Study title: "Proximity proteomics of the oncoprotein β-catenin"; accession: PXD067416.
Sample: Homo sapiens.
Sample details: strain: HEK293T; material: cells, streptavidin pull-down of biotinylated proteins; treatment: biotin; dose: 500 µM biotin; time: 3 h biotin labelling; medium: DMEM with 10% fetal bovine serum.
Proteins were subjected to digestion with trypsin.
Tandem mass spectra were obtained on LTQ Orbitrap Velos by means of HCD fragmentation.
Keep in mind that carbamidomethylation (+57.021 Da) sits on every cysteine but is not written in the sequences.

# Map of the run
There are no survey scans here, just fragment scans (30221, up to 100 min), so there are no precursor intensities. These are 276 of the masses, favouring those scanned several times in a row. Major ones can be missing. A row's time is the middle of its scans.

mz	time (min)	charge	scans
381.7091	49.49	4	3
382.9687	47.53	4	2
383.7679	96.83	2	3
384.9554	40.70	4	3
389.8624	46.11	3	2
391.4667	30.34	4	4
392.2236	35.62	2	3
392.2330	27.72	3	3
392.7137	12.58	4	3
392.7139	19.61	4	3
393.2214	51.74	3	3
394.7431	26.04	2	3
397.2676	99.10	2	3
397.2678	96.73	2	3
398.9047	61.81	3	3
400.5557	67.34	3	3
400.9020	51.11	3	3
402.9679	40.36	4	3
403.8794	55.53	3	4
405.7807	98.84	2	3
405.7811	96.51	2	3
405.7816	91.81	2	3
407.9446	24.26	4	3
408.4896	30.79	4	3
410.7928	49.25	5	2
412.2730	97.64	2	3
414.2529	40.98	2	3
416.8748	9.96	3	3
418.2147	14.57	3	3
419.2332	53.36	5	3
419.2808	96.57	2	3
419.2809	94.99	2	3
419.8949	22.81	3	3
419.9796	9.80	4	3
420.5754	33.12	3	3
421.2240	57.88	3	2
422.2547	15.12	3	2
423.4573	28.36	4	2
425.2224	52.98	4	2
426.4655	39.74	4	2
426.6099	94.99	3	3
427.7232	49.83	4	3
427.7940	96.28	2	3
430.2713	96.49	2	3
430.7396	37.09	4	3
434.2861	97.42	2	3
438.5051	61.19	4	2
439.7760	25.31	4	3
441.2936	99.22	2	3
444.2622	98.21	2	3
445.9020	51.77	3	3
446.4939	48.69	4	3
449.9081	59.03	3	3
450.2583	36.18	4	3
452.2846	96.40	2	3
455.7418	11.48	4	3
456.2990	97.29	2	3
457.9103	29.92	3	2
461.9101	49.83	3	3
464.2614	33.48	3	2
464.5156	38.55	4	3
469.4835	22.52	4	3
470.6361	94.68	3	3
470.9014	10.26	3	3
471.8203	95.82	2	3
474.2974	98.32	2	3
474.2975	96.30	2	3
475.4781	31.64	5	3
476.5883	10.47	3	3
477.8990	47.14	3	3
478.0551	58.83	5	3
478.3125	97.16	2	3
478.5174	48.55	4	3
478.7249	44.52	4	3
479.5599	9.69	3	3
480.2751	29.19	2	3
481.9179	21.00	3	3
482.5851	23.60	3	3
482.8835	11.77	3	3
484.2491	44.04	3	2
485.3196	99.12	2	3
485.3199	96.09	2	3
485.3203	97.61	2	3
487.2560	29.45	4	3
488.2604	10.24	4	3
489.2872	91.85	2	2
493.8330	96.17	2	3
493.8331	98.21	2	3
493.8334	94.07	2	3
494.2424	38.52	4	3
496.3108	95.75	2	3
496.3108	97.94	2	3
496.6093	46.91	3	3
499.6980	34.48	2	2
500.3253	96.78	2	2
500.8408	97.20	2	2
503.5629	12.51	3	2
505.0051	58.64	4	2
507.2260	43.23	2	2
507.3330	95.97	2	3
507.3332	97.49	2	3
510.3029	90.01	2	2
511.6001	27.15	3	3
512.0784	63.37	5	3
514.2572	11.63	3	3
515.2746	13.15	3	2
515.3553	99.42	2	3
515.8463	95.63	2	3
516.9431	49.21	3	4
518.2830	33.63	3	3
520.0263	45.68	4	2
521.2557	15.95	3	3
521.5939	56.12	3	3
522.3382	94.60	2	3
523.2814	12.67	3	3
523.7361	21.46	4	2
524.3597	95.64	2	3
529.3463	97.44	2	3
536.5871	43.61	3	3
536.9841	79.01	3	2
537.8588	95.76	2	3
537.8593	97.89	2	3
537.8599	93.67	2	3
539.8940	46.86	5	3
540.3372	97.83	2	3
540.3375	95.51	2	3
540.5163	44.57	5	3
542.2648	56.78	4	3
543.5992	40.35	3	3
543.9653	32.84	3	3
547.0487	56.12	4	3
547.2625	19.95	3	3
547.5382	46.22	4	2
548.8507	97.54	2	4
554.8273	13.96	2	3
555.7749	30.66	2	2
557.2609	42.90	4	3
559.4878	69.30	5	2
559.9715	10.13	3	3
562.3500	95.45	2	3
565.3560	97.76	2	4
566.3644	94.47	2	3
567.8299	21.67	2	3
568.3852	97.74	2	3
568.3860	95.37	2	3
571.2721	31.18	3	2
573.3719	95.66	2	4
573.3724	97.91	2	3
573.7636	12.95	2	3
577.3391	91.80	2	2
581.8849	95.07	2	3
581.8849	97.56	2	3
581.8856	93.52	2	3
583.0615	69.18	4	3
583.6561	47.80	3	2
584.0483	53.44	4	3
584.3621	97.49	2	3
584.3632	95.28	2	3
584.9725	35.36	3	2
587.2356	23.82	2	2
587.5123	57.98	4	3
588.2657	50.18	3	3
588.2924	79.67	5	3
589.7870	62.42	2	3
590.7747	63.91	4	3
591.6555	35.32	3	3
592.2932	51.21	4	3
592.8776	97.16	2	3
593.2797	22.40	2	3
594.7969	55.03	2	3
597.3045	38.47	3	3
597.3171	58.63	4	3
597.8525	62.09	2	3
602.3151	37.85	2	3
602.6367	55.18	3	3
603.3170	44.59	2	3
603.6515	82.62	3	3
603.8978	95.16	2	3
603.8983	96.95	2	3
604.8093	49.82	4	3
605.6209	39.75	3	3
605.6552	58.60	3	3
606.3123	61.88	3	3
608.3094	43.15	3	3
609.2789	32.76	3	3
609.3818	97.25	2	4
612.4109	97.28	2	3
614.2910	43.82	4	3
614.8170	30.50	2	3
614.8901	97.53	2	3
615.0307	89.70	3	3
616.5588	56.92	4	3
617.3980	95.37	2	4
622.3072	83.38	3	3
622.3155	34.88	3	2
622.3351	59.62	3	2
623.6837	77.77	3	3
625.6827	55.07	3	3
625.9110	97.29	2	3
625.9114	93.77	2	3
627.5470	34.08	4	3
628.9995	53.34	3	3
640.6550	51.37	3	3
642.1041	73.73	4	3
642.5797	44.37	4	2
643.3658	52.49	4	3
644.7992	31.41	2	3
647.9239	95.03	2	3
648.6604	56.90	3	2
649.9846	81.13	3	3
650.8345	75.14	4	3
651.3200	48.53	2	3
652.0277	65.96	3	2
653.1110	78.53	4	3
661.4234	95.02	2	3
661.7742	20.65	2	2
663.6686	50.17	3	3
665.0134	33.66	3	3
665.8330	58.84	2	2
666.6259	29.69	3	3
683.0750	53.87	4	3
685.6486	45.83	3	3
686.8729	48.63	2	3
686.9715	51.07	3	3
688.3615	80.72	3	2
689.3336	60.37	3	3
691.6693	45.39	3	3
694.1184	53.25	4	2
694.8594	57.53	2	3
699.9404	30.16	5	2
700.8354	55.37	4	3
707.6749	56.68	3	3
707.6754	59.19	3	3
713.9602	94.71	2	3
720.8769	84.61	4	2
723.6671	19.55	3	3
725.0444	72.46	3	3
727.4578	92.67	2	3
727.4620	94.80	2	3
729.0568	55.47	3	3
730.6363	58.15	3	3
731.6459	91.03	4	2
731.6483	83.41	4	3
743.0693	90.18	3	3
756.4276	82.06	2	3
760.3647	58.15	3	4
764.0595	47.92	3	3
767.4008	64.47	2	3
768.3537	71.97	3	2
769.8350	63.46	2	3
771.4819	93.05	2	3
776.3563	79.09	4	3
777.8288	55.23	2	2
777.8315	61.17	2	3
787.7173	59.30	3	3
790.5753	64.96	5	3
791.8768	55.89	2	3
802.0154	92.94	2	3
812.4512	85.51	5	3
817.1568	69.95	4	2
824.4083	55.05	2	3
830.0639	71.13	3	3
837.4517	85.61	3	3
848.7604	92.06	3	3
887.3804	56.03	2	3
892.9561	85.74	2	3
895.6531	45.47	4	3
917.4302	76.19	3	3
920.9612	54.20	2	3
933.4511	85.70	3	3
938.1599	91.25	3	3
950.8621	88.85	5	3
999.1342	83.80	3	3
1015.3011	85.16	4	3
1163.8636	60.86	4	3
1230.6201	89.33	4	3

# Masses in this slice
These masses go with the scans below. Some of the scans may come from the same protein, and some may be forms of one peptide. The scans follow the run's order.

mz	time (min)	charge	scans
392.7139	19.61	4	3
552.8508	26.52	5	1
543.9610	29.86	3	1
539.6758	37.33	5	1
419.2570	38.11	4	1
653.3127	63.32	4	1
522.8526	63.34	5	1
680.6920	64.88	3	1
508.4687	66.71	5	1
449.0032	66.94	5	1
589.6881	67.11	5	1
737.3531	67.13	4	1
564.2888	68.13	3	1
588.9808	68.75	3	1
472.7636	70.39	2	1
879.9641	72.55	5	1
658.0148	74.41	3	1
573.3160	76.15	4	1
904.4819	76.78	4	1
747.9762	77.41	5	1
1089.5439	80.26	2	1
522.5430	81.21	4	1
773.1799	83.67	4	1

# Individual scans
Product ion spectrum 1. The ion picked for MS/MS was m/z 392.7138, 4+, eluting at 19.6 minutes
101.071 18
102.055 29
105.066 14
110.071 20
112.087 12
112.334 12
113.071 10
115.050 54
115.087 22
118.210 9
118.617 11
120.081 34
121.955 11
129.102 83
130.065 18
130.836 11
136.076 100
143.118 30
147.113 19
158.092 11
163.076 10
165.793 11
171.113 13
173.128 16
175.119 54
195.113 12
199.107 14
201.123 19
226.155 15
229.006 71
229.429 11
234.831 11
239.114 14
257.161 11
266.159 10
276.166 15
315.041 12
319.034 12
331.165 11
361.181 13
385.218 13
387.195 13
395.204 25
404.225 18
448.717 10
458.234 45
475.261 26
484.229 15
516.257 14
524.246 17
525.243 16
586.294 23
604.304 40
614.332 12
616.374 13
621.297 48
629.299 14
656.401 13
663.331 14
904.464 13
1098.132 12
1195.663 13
Fragment annotation: [(102.06, "immonium E"), (112.09, "immonium R-NH3"), (115.05, "b2"), (120.08, "immonium F"), (158.09, "y1-NH3"), (175.12, "y1"), (361.18, "y3"), (458.23, "y4"), (629.30, "y6"), (904.46, "y8")]
Candidate peptides:
  GGGGLPPKKFGNPGER (prob. 90%)
From: Probable ATP-dependent RNA helicase DDX17 (DDX17, Q92841)

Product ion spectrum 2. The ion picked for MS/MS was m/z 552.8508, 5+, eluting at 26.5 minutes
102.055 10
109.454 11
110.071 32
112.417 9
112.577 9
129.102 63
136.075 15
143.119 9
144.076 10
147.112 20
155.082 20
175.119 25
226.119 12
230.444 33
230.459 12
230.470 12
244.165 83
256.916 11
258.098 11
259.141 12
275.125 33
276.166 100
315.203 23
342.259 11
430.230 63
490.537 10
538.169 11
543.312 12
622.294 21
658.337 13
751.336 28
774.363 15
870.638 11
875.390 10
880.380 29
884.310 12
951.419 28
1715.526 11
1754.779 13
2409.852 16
Fragment annotation: [(102.06, "immonium E"), (110.07, "immonium H"), (129.10, "y1-H2O"), (136.08, "immonium Y"), (147.11, "y1"), (244.17, "y2"), (275.13, "b2"), (315.20, "y3"), (430.23, "y4"), (543.31, "y5"), (658.34, "y6"), (884.31, "b7")]
Candidate peptides:
  HHYDSDEKSETRENGVTDDLDAPK with an M+2 precursor (prob. 55%)
  HHYDSDEKSETREN[+0.9840]GVTDDLDAPK with an M+1 precursor (prob. 30%)
Either deamidation, or the instrument picked a heavier isotope.
From: ATP-dependent RNA helicase DDX50 (DDX50, Q9BQ39)

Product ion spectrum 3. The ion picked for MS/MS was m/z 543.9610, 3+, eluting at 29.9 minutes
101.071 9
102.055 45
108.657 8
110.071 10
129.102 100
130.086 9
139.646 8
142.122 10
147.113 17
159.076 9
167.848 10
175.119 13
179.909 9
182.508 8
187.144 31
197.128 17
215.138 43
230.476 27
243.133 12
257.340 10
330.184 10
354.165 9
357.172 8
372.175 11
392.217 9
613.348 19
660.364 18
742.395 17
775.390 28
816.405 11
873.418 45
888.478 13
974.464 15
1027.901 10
Fragment annotation: [(101.07, "immonium Q"), (102.06, "immonium E"), (129.10, "y1-H2O"), (130.09, "y1-NH3"), (147.11, "y1"), (613.35, "b5"), (660.36, "y5"), (742.40, "b6"), (775.39, "y6"), (888.48, "y7")]
Candidate peptides:
  KLEELELDEQQKK (prob. 90%)
From: Dual specificity mitogen-activated protein kinase kinase 2 (MAP2K2, P36507)

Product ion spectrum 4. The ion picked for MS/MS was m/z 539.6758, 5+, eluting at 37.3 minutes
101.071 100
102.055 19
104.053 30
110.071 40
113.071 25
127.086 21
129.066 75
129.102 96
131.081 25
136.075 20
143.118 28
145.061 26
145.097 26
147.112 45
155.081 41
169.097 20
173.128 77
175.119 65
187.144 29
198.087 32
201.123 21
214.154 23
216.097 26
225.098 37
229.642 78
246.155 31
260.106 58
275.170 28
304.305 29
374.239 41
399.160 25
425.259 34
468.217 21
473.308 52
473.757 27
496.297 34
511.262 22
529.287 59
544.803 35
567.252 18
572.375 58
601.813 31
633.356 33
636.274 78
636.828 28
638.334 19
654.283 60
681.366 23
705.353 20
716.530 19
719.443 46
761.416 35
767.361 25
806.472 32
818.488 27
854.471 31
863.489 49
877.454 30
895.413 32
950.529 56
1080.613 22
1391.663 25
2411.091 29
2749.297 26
Fragment annotation: [(101.07, "immonium Q"), (110.07, "immonium H"), (175.12, "y1"), (198.09, "int GTG-H2O"), (216.10, "int GTG"), (225.10, "b2"), (399.16, "b4"), (425.26, "y3"), (496.30, "y4"), (529.29, "y9^2+"), (567.25, "b6"), (633.36, "y5"), (636.27, "b7-H2O"), (636.83, "y12^2+"), (654.28, "b7"), (761.42, "y6"), (767.36, "b8"), (895.41, "b9")]
Candidate peptides:
  SHSSPASLQLGTGAGAAGSPAQQHAHLR (prob. 90%)
From: WW domain-containing transcription regulator protein 1 (WWTR1, Q9GZV5)

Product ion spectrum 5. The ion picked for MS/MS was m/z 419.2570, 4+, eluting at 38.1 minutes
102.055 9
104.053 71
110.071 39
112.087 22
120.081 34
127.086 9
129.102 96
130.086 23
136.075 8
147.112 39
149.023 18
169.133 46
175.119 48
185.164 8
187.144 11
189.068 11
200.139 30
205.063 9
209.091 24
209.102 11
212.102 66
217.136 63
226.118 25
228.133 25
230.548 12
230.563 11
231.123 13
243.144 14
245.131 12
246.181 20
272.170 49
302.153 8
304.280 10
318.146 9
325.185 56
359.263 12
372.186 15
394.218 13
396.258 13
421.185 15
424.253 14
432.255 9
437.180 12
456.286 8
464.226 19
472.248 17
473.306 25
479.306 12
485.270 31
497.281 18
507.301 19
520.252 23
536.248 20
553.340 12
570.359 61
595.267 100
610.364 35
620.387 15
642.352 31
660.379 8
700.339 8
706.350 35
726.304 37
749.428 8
Fragment annotation: [(102.06, "immonium E"), (110.07, "immonium H"), (129.10, "y1-H2O"), (130.09, "y1-NH3"), (147.11, "y1"), (226.12, "b2-NH3"), (243.14, "b2"), (246.18, "y2"), (325.19, "int IPN"), (359.26, "y3"), (372.19, "b3"), (394.22, "int GKHA"), (424.25, "int PNLV"), (473.31, "y4"), (485.27, "b4"), (570.36, "y5")]
Candidate peptides:
  NKELIGKHAIPNLVK (prob. 99%)
From: Catenin delta-1 (CTNND1, O60716)

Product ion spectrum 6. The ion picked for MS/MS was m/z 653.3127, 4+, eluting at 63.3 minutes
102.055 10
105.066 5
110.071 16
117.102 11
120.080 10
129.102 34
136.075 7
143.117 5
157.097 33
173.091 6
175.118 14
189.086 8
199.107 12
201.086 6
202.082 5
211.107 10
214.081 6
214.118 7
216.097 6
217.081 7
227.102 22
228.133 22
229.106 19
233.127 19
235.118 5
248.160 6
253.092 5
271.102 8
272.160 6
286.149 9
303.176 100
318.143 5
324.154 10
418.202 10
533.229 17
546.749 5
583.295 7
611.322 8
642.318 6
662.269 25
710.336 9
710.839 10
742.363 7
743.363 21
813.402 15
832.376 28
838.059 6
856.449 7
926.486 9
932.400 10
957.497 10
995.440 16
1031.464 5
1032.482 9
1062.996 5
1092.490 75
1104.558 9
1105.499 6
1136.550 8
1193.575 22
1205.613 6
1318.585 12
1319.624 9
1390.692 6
Fragment annotation: [(102.06, "immonium E"), (110.07, "immonium H"), (120.08, "immonium F"), (129.10, "a2"), (136.08, "immonium Y"), (157.10, "b2"), (175.12, "y1"), (199.11, "int PE-CO"), (202.08, "int GGS"), (214.12, "b3"), (227.10, "int PE"), (235.12, "int HP"), (286.15, "y2-NH3"), (303.18, "y2"), (318.14, "int PYG"), (324.15, "int PEP"), (418.20, "y3"), (533.23, "y4"), (546.75, "y9^2+"), (662.27, "y5"), (832.38, "y7"), (995.44, "y8"), (1092.49, "y9"), (1318.59, "y11")]
Candidate peptides:
  VGGSSVDLHRFHPEPYGLEDDQR (prob. 99%)
From: Catenin delta-1 (CTNND1, O60716)
Another precursor seems to contribute: VQASLAANTFTITGHAETK (3+, m/z 654.01): b2 228.13, y2 248.16, y6 642.32, y7 743.36, b9 856.45, y9 957.50, b11 1104.56, y11 1205.61, y13 1390.69

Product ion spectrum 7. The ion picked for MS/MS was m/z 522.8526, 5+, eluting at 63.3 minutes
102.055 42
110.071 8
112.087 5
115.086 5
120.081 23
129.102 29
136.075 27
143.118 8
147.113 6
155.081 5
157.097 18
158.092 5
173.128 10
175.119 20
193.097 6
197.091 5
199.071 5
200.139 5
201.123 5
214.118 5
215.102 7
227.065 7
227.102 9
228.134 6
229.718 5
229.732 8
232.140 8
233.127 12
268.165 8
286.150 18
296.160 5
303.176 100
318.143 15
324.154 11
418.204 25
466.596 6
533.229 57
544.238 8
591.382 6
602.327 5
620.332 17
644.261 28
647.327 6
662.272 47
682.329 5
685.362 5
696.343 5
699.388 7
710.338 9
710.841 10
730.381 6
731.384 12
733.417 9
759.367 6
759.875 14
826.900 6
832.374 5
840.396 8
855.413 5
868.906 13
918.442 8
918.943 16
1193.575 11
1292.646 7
The same neutral mass as scan 6, at another charge and at about the same time. Recurring here: that scan's b2, b3, y1, y2, y3, y4, y5 and y7.
Fragment annotation: [(102.06, "immonium E"), (110.07, "immonium H"), (112.09, "immonium R-NH3"), (120.08, "immonium F"), (129.10, "a2"), (136.08, "immonium Y"), (157.10, "b2"), (158.09, "y1-NH3"), (175.12, "y1"), (214.12, "b3"), (215.10, "int VD"), (227.10, "int PE"), (286.15, "y2-NH3"), (303.18, "y2"), (318.14, "int PYG"), (324.15, "int PEP"), (418.20, "y3"), (533.23, "y4"), (544.24, "int PEPYG"), (644.26, "y5-H2O"), (662.27, "y5"), (759.88, "b14^2+"), (832.37, "y7"), (918.44, "b17^2+"), (918.94, "b17^2+ isotope"), (1292.65, "b12")]
Candidate peptides:
  VGGSSVDLHRFHPEPYGLEDDQR (prob. 99%)
From: Catenin delta-1 (CTNND1, O60716)

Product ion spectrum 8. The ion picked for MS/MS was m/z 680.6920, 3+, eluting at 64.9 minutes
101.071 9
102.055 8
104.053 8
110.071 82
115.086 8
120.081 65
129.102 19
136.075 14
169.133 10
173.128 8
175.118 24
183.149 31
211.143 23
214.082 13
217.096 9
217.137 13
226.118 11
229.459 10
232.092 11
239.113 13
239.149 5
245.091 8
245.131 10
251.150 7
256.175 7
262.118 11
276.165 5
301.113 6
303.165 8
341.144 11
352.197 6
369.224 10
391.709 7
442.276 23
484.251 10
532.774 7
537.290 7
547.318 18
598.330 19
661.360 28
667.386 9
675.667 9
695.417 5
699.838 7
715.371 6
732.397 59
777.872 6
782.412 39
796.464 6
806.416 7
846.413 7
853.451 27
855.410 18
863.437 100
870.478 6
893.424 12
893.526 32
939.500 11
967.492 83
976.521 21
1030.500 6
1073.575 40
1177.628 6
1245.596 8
Fragment annotation: [(101.07, "immonium Q"), (104.05, "immonium M"), (120.08, "b2-NH3^2+"), (175.12, "y1"), (183.15, "int PL-CO"), (211.14, "int PL"), (217.14, "int LM-CO"), (226.12, "int PQ"), (239.15, "b2-NH3"), (245.13, "int LM"), (256.18, "b2"), (276.17, "y2"), (301.11, "int DAN"), (341.14, "int PQD"), (391.71, "b7^2+"), (442.28, "b4"), (484.25, "b9^2+"), (532.77, "b10^2+"), (537.29, "y10^2+"), (547.32, "y5"), (661.36, "y6"), (667.39, "b6"), (715.37, "y7-NH3"), (732.40, "y7"), (782.41, "b7"), (846.41, "y8-NH3"), (853.45, "b8"), (863.44, "y8"), (939.50, "a9"), (967.49, "b9"), (976.52, "y9"), (1073.58, "y10"), (1177.63, "b11")]
Candidate peptides:
  VRVSPQDANPLMANGTLTR (prob. 99%)
From: Catenin delta-1 (CTNND1, O60716)

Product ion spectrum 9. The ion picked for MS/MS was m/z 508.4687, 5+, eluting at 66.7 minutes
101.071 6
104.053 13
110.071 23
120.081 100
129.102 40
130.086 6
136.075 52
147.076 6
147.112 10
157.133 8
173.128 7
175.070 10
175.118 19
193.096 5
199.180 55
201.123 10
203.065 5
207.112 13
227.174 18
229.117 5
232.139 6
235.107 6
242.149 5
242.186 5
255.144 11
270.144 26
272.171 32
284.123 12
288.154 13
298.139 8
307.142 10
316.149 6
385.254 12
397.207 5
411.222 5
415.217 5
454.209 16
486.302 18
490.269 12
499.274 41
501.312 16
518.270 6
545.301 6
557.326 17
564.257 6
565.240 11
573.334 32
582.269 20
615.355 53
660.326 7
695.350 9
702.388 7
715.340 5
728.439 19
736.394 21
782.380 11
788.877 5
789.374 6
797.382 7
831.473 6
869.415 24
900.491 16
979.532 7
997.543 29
Fragment annotation: [(101.07, "immonium Q"), (110.07, "immonium H"), (120.08, "immonium F"), (136.08, "immonium Y"), (175.12, "y1"), (207.11, "a2"), (235.11, "b2"), (255.14, "y2-NH3"), (272.17, "y2"), (298.14, "int SDL-H2O"), (316.15, "int SDL"), (385.25, "y3"), (486.30, "y4"), (573.33, "y5"), (736.39, "y6"), (788.88, "b14^2+"), (789.37, "b14^2+ isotope"), (831.47, "y7-H2O")]
Candidate peptides:
  FSDLKLNGPQDHSHLLYSTIPR (prob. 90%)
From: Catenin delta-1 (CTNND1, O60716)
Another precursor seems to contribute: LKDSLVSSLQFCK (3+, m/z 508.94): y1 147.11, b2 242.19, y2 307.14, y3 454.21, b5 557.33, y4 582.27, y5 695.35, y6 782.38, y7 869.42

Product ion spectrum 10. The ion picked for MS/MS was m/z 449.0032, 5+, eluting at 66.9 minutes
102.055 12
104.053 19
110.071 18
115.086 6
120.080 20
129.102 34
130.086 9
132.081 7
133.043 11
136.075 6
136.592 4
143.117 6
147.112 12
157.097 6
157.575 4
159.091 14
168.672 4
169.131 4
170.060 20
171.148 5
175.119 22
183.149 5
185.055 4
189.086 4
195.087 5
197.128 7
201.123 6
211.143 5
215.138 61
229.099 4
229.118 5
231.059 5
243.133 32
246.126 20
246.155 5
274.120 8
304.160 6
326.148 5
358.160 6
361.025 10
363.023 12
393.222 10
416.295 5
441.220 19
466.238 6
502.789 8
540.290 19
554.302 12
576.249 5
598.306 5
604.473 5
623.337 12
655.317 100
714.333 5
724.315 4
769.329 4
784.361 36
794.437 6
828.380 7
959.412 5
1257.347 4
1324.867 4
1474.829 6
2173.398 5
Fragment annotation: [(102.06, "immonium E"), (104.05, "immonium M"), (110.07, "immonium H"), (133.04, "immonium C(cam)"), (175.12, "y1"), (201.12, "a2"), (229.12, "b2"), (304.16, "y2"), (441.22, "y3"), (554.30, "y4"), (576.25, "b10-H2O^2+"), (714.33, "y5"), (828.38, "y6"), (959.41, "y7")]
Candidate peptides:
  IDDGHRLCSDLMNCLHER (prob. 90%)
From: Protein kinase C and casein kinase substrate in neurons protein 2 (PACSIN2, Q9UNF0)

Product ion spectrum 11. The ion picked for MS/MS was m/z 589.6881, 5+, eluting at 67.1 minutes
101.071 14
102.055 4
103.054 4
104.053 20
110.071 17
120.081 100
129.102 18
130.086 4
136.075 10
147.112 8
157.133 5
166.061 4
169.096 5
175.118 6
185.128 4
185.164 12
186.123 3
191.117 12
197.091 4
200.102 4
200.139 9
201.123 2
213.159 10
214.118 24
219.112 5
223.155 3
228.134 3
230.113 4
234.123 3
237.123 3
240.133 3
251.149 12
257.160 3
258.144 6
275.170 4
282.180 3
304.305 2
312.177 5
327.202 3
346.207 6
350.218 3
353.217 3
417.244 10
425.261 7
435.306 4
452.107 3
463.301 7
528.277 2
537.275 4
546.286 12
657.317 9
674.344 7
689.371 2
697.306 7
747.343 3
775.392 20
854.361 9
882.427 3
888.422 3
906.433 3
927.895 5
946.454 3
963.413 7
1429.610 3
Fragment annotation: [(101.07, "immonium Q"), (102.06, "immonium E"), (104.05, "immonium M"), (110.07, "immonium H"), (120.08, "immonium F"), (129.10, "y1-H2O"), (130.09, "y1-NH3"), (147.11, "y1"), (185.16, "a2"), (186.12, "int KG"), (191.12, "int AF-CO"), (200.10, "int AQ"), (213.16, "b2"), (219.11, "int AF"), (223.16, "int LH-CO"), (230.11, "int TQ"), (251.15, "int LH"), (257.16, "y2-H2O"), (258.14, "y2-NH3"), (275.17, "y2"), (346.21, "y3"), (350.22, "int VLH"), (417.24, "y4"), (435.31, "a4"), (463.30, "b4"), (528.28, "y5-H2O"), (546.29, "y5"), (657.32, "y6-NH3"), (674.34, "y6"), (775.39, "y7"), (882.43, "b16^2+"), (888.42, "y8-H2O"), (906.43, "y8"), (946.45, "b17^2+")]
Candidate peptides:
  IVLHPDTEHSKGCAFAQFMTQEAAQK (prob. 90%)
From: RNA-binding protein 28 (RBM28, Q9NW13)

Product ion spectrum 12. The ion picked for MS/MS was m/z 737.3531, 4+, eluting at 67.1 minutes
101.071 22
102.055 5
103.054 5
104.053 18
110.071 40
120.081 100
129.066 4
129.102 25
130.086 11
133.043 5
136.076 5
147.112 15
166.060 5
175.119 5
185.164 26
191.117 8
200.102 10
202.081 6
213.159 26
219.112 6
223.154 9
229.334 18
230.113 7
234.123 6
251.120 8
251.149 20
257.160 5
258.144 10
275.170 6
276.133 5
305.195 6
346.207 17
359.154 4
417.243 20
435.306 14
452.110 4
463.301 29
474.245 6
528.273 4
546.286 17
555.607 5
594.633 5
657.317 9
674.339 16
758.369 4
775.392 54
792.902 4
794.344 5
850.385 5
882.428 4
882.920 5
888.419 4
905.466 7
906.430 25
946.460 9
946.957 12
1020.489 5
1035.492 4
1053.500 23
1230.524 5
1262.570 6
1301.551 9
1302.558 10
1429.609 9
Fragment annotation: [(101.07, "immonium Q"), (102.06, "immonium E"), (104.05, "immonium M"), (110.07, "immonium H"), (120.08, "immonium F"), (129.10, "y1-H2O"), (130.09, "y1-NH3"), (133.04, "immonium C(cam)"), (147.11, "y1"), (185.16, "a2"), (191.12, "int AF-CO"), (200.10, "int AQ"), (213.16, "b2"), (219.11, "int AF"), (223.15, "int LH-CO"), (230.11, "int TQ"), (251.15, "int LH"), (257.16, "y2-H2O"), (258.14, "y2-NH3"), (275.17, "y2"), (276.13, "int QF"), (346.21, "y3"), (359.15, "int TQE"), (417.24, "y4"), (435.31, "a4"), (463.30, "b4"), (528.27, "y5-H2O"), (546.29, "y5"), (657.32, "y6-NH3"), (674.34, "y6"), (758.37, "y7-NH3"), (775.39, "y7"), (882.43, "b16^2+"), (888.42, "y8-H2O"), (905.47, "b8"), (906.43, "y8"), (946.46, "b17^2+"), (946.96, "b17^2+ isotope"), (1035.49, "y9-H2O"), (1053.50, "y9")]
Candidate peptides:
  IVLHPDTEHSKGCAFAQFMTQEAAQK with an M+2 precursor (prob. 85%)
  IVLHPDTEHSKGCAFAQ[+0.9840]FMTQEAAQK with an M+1 precursor (prob. 15%)
Either deamidation, or the instrument picked a heavier isotope.
From: RNA-binding protein 28 (RBM28, Q9NW13)

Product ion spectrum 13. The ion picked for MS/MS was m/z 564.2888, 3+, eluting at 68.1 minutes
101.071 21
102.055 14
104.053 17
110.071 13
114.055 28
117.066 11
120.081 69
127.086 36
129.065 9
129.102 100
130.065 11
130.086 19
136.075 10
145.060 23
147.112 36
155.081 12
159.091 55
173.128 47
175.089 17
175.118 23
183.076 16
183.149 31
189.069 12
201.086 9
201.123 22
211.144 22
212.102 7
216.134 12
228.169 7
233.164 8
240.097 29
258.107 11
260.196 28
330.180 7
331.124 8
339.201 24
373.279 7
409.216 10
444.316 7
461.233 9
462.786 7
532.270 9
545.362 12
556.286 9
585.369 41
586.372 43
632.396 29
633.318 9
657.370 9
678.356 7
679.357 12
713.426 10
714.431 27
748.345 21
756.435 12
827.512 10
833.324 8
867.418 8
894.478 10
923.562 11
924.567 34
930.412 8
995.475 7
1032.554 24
Fragment annotation: [(114.06, "b1"), (129.10, "y1-H2O"), (130.09, "y1-NH3"), (147.11, "y1"), (183.08, "b2-H2O"), (201.09, "b2"), (240.10, "b3-H2O"), (258.11, "b3"), (260.20, "y2"), (331.12, "int SGAD"), (373.28, "y3"), (444.32, "y4"), (545.36, "y5"), (632.40, "y6"), (1032.55, "y10")]
Candidate peptides:
  [+42.0106]-ASGADSKGDDLSTAILK (prob. 99%)
From: Transitional endoplasmic reticulum ATPase (VCP, P55072)

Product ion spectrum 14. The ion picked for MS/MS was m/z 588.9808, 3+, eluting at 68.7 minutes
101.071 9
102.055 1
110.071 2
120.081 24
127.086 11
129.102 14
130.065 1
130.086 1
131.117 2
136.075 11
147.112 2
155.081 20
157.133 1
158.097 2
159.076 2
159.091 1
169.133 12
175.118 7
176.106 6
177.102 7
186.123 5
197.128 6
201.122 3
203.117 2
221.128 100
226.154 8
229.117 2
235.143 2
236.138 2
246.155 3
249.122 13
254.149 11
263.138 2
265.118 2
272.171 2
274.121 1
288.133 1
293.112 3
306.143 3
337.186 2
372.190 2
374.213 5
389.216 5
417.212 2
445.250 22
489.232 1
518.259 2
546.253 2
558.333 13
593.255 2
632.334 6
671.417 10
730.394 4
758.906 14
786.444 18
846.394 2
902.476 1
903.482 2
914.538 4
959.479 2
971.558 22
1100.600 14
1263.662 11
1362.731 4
Fragment annotation: [(101.07, "immonium Q"), (102.06, "immonium E"), (120.08, "immonium F"), (127.09, "int GP-CO"), (136.08, "immonium Y"), (155.08, "int GP"), (169.13, "int PV-CO"), (175.12, "y1"), (186.12, "int GK"), (197.13, "int PV"), (201.12, "int DL-CO"), (221.13, "a2"), (229.12, "int DL"), (235.14, "int VY-CO"), (246.16, "y2"), (249.12, "b2"), (254.15, "int GPV"), (263.14, "int VY"), (265.12, "int YE-CO"), (288.13, "b3-H2O"), (293.11, "int YE"), (306.14, "b3"), (374.21, "y3"), (417.21, "int GPVY"), (445.25, "y4"), (489.23, "int PVYE"), (546.25, "int PVYEG"), (558.33, "y5"), (632.33, "y11^2+"), (671.42, "y6"), (730.39, "y13^2+"), (758.91, "y14^2+"), (786.44, "y7"), (914.54, "y8"), (971.56, "y9"), (1100.60, "y10"), (1263.66, "y11"), (1362.73, "y12")]
Candidate peptides:
  TFGPVYEGKDLIAQAR (prob. 99%)
From: ATP-dependent RNA helicase DDX50 (DDX50, Q9BQ39)

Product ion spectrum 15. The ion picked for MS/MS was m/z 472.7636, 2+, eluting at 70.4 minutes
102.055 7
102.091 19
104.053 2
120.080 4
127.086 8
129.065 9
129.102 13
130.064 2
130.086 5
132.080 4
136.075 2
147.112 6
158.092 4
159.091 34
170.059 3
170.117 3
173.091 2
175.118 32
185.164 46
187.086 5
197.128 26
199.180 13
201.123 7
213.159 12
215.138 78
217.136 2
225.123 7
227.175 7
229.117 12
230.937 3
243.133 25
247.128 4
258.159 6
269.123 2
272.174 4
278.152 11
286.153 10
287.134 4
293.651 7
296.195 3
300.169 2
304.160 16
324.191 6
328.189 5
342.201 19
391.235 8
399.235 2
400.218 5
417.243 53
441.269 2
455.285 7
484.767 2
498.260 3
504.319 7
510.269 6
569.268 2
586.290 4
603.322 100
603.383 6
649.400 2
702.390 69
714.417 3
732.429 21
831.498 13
Fragment annotation: [(102.06, "a1"), (158.09, "y1-NH3"), (159.09, "immonium W"), (175.12, "y1"), (215.14, "a2"), (225.12, "b2-H2O"), (243.13, "b2"), (272.17, "int WL-CO"), (286.15, "y2-H2O"), (287.13, "y2-NH3"), (293.65, "y4-NH3^2+"), (300.17, "int WL"), (304.16, "y2"), (324.19, "b3-H2O"), (342.20, "b3"), (399.24, "y3-H2O"), (400.22, "y3-NH3"), (417.24, "y3"), (510.27, "b4-H2O"), (586.29, "y4-NH3"), (603.32, "y4"), (702.39, "y5")]
Candidate peptides:
  EIVWLER (prob. 99%)
From: Ensconsin (MAP7, Q14244)
Another precursor seems to contribute: IVEVLLMK (2+, m/z 472.80): y1 147.11, b2 213.16, y2 278.15, y3 391.24, b4 441.27, y4 504.32, y5 603.38, y6 732.43, y7 831.50

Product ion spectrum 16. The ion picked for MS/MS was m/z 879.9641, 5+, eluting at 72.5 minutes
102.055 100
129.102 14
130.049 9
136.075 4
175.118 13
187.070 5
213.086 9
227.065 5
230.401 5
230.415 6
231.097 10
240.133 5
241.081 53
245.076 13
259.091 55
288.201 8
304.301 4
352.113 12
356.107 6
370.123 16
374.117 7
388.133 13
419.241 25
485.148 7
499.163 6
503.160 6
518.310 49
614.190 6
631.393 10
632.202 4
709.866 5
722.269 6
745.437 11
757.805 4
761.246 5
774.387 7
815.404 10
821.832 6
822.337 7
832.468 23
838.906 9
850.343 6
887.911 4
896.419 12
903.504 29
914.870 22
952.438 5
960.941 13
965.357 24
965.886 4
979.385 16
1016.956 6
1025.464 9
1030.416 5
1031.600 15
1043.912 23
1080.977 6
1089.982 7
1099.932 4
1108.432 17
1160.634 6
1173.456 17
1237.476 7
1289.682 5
Fragment annotation: [(102.06, "a1"), (136.08, "immonium Y"), (175.12, "y1"), (231.10, "a2"), (241.08, "b2-H2O"), (259.09, "b2"), (370.12, "b3-H2O"), (388.13, "b3"), (499.16, "b4-H2O")]
Candidate peptides:
  EEEEEEEEEGTYHCTECEDSFDNLGELHGHFMLHAR with an M+1 precursor (prob. 45%)
  EEEEEEEEEGTYHCTECEDSFDN[+0.9840]LGELHGHFMLHAR (prob. 5%)
  anything else (prob. 50%)
Either deamidation, or the instrument picked a heavier isotope.
From: Zinc finger protein 428 (ZNF428, Q96B54), if the peptide is right

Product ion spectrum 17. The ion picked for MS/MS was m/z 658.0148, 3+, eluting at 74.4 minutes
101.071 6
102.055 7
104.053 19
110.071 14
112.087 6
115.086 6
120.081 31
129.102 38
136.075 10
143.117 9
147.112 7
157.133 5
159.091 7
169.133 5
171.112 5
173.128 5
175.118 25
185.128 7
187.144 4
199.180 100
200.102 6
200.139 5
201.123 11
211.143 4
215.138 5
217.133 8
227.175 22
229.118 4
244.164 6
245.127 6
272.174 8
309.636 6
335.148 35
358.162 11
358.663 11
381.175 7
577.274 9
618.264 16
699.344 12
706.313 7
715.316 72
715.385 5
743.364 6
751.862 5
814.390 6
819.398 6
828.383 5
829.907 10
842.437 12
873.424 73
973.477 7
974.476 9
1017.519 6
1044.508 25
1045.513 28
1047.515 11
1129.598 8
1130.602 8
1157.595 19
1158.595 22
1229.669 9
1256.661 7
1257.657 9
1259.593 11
Fragment annotation: [(102.06, "immonium E"), (112.09, "immonium R-NH3"), (175.12, "y1"), (199.18, "a2"), (227.18, "b2"), (577.27, "y4"), (699.34, "y11-H2O^2+"), (706.31, "y5"), (751.86, "y12^2+"), (819.40, "y6"), (829.91, "y14^2+"), (873.42, "y15^2+"), (1047.52, "y8"), (1259.59, "y10")]
Candidate peptides:
  LISGVSRPDEVLECIER (prob. 90%)
From: Queuine tRNA-ribosyltransferase accessory subunit 2 (QTRT2, Q9H974)
Another precursor seems to contribute: ENIRTEVMALVPPADCR (3+, m/z 657.66): y2 335.15, y5 618.26, y6 715.32, b6 743.36, y7 814.39, b7 842.44, b8 973.48, b9 1044.51, b10 1157.60, b11 1256.66

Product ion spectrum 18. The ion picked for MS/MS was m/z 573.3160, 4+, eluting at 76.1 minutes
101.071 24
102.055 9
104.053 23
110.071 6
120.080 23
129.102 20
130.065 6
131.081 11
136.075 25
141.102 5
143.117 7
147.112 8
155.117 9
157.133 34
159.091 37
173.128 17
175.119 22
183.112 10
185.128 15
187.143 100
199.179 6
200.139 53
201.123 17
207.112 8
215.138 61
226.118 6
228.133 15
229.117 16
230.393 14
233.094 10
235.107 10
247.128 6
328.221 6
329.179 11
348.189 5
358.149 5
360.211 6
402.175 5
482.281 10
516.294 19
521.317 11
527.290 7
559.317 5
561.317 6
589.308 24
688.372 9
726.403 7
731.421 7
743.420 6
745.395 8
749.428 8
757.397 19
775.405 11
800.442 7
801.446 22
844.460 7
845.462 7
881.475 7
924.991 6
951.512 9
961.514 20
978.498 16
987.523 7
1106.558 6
Fragment annotation: [(101.07, "immonium Q"), (102.06, "immonium E"), (104.05, "immonium M"), (110.07, "immonium H"), (175.12, "y1"), (187.14, "a2"), (215.14, "b2"), (329.18, "b3"), (482.28, "y4"), (527.29, "int EIQR"), (726.40, "y6"), (731.42, "y12^2+"), (881.48, "y15^2+"), (924.99, "y16^2+"), (951.51, "y8")]
Candidate peptides:
  TLNISGNEIQRLPQMLAHVR (prob. 90%)
From: E3 ubiquitin-protein ligase LRSAM1 (LRSAM1, Q6UWE0)
Another precursor seems to contribute: GRVFEVSLADLQNDEVAFRK (4+, m/z 574.05): y1 147.11, y4 521.32, b5 589.31, b6 688.37, y6 749.43, b7 775.41, y8 978.50, y9 1106.56

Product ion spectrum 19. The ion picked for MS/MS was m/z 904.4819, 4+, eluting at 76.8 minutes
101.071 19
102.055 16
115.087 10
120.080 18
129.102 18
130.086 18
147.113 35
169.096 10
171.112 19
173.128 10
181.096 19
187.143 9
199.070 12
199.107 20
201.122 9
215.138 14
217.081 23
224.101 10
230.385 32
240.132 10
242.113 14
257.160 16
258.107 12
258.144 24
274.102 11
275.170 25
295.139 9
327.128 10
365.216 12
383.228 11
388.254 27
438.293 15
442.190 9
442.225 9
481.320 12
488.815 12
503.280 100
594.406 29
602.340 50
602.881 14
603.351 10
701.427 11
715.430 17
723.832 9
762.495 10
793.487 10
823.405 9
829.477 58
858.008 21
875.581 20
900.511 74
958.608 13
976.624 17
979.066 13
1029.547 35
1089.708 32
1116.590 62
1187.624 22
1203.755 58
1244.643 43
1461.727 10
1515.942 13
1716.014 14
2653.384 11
Fragment annotation: [(101.07, "immonium Q"), (102.06, "immonium E"), (129.10, "y1-H2O"), (130.09, "y1-NH3"), (147.11, "y1"), (169.10, "int PA"), (171.11, "int PT-CO"), (181.10, "int PT-H2O"), (187.14, "int LT-CO"), (199.07, "int SE-H2O"), (199.11, "int PT"), (215.14, "int LT"), (217.08, "int SE"), (224.10, "int GPS-H2O"), (242.11, "int GPS"), (257.16, "y2-H2O"), (258.11, "int AEG"), (258.14, "y2-NH3"), (274.10, "int SEG"), (275.17, "y2"), (383.23, "int PALT"), (388.25, "y3"), (438.29, "b8^2+"), (442.23, "int NLVD"), (481.32, "b4"), (488.82, "b9^2+"), (503.28, "y4"), (594.41, "b5"), (602.34, "y5"), (701.43, "b13^2+"), (715.43, "y6"), (762.50, "b7"), (793.49, "b15^2+"), (829.48, "y7"), (858.01, "b16^2+"), (875.58, "b8"), (900.51, "y8"), (958.61, "b9-H2O"), (976.62, "b9"), (1029.55, "y9"), (1089.71, "b10"), (1116.59, "y10"), (1187.62, "y11"), (1203.76, "b11"), (1244.64, "y12")]
Candidate peptides:
  RKPVLPALTINPTIAEGPSPTSEGASEANLVDLQK with an M+1 precursor (prob. 65%)
  anything else (prob. 35%)
From: Dual specificity mitogen-activated protein kinase kinase 2 (MAP2K2, P36507), if the peptide is right

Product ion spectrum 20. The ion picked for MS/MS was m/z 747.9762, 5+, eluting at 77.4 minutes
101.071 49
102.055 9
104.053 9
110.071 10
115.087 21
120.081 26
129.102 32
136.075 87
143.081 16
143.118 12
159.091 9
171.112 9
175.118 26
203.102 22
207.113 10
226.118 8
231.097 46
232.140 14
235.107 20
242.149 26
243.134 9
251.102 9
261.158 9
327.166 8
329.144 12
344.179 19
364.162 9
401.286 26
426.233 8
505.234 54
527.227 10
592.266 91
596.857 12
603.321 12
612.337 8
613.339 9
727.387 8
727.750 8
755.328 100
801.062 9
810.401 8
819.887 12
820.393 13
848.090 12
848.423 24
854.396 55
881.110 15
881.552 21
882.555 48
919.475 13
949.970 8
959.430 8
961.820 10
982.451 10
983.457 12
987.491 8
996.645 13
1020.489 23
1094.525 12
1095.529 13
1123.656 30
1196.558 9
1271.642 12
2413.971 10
Fragment annotation: [(101.07, "immonium Q"), (102.06, "immonium E"), (110.07, "immonium H"), (115.09, "a2"), (136.08, "immonium Y"), (143.08, "b2"), (143.12, "int AV-CO"), (159.09, "immonium W"), (171.11, "int AV"), (175.12, "y1"), (203.10, "int TT"), (226.12, "b3-H2O"), (232.14, "y2"), (242.15, "int IQ"), (251.10, "int YS"), (327.17, "b4-H2O"), (426.23, "b5-H2O"), (505.23, "y5"), (592.27, "y6"), (755.33, "y7"), (848.09, "b23^3+"), (848.42, "b23^3+ isotope"), (854.40, "y8"), (881.11, "b24^3+"), (982.45, "y9"), (983.46, "y9 isotope"), (1095.53, "y10")]
Candidate peptides:
  AATTVEHLAIQCHWSQRPAVIGDVLQVYSGSEGR (prob. 90%)
From: ATP-dependent RNA helicase DDX50 (DDX50, Q9BQ39)

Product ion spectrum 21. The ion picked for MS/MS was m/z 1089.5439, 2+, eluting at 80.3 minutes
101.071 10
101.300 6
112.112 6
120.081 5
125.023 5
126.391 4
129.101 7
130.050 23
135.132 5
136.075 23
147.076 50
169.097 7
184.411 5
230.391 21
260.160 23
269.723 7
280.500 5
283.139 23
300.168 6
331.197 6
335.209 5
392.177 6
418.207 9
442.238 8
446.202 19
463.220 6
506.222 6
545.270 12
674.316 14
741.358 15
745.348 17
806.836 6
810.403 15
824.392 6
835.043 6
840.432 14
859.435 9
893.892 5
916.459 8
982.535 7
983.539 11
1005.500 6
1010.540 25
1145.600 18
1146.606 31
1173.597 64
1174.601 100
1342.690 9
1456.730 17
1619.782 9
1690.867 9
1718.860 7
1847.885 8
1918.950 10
Fragment annotation: [(101.07, "immonium Q"), (130.05, "y1-NH3"), (136.08, "immonium Y"), (147.08, "y1"), (169.10, "int PA"), (260.16, "y2"), (331.20, "y3"), (442.24, "b4"), (463.22, "int YVEA"), (741.36, "b7"), (810.40, "b15^2+"), (840.43, "b8"), (1005.50, "y9"), (1010.54, "b10"), (1145.60, "a11"), (1173.60, "b11"), (1456.73, "b14"), (1619.78, "b15"), (1718.86, "b16"), (1847.89, "b17"), (1918.95, "b18")]
Candidate peptides:
  GRLDNGQVGLYPAN[+0.9840]YVEAIQ (prob. 80%)
  anything else (prob. 20%)
From: Protein kinase C and casein kinase substrate in neurons protein 2 (PACSIN2, Q9UNF0), if the peptide is right

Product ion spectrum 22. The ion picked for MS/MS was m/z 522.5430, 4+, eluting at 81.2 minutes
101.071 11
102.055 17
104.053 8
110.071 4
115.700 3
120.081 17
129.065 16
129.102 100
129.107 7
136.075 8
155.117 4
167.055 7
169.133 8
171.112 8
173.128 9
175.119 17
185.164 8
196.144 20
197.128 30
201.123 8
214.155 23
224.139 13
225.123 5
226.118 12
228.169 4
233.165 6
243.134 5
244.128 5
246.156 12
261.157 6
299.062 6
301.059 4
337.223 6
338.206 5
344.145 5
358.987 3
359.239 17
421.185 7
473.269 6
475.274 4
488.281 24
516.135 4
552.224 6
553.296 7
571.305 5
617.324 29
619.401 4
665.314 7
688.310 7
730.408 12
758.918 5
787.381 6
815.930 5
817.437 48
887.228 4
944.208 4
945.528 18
Fragment annotation: [(101.07, "a1"), (102.06, "immonium E"), (175.12, "y1"), (214.16, "a2"), (224.14, "b2-H2O"), (225.12, "b2-NH3"), (246.16, "y2"), (337.22, "b3-H2O"), (338.21, "b3-NH3"), (344.15, "int DDL"), (359.24, "y3"), (473.27, "y8^2+"), (488.28, "y4"), (553.30, "b5-H2O"), (571.31, "b5"), (617.32, "y5"), (730.41, "y6"), (815.93, "y14^2+"), (817.44, "y7"), (945.53, "y8")]
Candidate peptides:
  QIITDKDDLVKSIEELAR with an M+1 precursor (prob. 99%)
From: Vacuolar protein sorting-associated protein 37A (VPS37A, Q8NEZ2)

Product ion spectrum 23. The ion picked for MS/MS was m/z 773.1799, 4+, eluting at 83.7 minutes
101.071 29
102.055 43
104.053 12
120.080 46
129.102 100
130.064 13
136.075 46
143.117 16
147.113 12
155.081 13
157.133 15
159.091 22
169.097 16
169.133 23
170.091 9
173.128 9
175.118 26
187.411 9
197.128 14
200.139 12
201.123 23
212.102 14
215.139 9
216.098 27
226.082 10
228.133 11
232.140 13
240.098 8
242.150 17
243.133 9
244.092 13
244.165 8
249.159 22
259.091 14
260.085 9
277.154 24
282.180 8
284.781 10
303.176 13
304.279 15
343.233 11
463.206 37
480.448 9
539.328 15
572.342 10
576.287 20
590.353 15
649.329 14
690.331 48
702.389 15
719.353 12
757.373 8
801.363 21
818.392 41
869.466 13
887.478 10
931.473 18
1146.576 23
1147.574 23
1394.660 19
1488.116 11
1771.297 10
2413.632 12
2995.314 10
Fragment annotation: [(101.07, "immonium Q"), (102.06, "immonium E"), (136.08, "immonium Y"), (175.12, "y1"), (216.10, "int SAG"), (232.14, "y2"), (242.15, "int GAI"), (249.16, "a2"), (277.15, "b2"), (282.18, "int PAI"), (303.18, "y3"), (463.21, "y4"), (572.34, "b5-H2O"), (576.29, "y5"), (590.35, "b5"), (690.33, "y6"), (757.37, "y15-NH3^2+"), (801.36, "y7-NH3"), (818.39, "y7"), (931.47, "y8")]
Candidate peptides:
  IYISLLKESKTPAILEASAGAIQNLCAGR with an M+2 precursor (prob. 90%)
From: Catenin delta-1 (CTNND1, O60716)

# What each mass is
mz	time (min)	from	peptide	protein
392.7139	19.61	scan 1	GGGGLPPKKFGNPGER	DDX17
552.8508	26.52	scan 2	HHYDSDEKSETRENGVTDDLDAPK with an M+2 precursor (uncertain)	DDX50
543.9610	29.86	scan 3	KLEELELDEQQKK	MAP2K2
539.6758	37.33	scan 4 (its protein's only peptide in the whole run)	SHSSPASLQLGTGAGAAGSPAQQHAHLR	WWTR1 (rests on one peptide)
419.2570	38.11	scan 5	NKELIGKHAIPNLVK	CTNND1
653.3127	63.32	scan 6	VGGSSVDLHRFHPEPYGLEDDQR	CTNND1
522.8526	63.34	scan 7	VGGSSVDLHRFHPEPYGLEDDQR	CTNND1
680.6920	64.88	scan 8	VRVSPQDANPLMANGTLTR	CTNND1
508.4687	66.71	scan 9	FSDLKLNGPQDHSHLLYSTIPR	CTNND1
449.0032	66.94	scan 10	IDDGHRLCSDLMNCLHER	PACSIN2
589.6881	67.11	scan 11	IVLHPDTEHSKGCAFAQFMTQEAAQK	RBM28
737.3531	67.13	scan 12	IVLHPDTEHSKGCAFAQFMTQEAAQK with an M+2 precursor	RBM28
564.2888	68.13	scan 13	[+42.0106]-ASGADSKGDDLSTAILK	VCP
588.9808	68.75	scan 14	TFGPVYEGKDLIAQAR	DDX50
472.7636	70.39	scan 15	EIVWLER	MAP7
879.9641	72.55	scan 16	EEEEEEEEEGTYHCTECEDSFDNLGELHGHFMLHAR with an M+1 precursor (only a guess)	ZNF428, if the peptide is right
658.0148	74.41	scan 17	LISGVSRPDEVLECIER	QTRT2
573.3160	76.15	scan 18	TLNISGNEIQRLPQMLAHVR	LRSAM1
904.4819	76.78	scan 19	RKPVLPALTINPTIAEGPSPTSEGASEANLVDLQK with an M+1 precursor (uncertain)	MAP2K2, if the peptide is right
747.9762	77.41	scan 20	AATTVEHLAIQCHWSQRPAVIGDVLQVYSGSEGR	DDX50
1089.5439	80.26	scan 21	GRLDNGQVGLYPAN[+0.9840]YVEAIQ (uncertain)	PACSIN2, if the peptide is right
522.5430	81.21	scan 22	QIITDKDDLVKSIEELAR with an M+1 precursor	VPS37A
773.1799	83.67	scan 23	IYISLLKESKTPAILEASAGAIQNLCAGR with an M+2 precursor	CTNND1

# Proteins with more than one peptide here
- Scans 2, 14 and 20: 3 peptides of ATP-dependent RNA helicase DDX50 (DDX50, Q9BQ39). These scans cover residues 37-60, 167-182 and 358-391 of its 737 residues.
- Scans 5, 6, 7, 8, 9 and 23: 5 peptides of Catenin delta-1 (CTNND1, O60716). These scans cover residues 44-62, 80-101, 265-287, 667-695 and 743-757 of its 968 residues.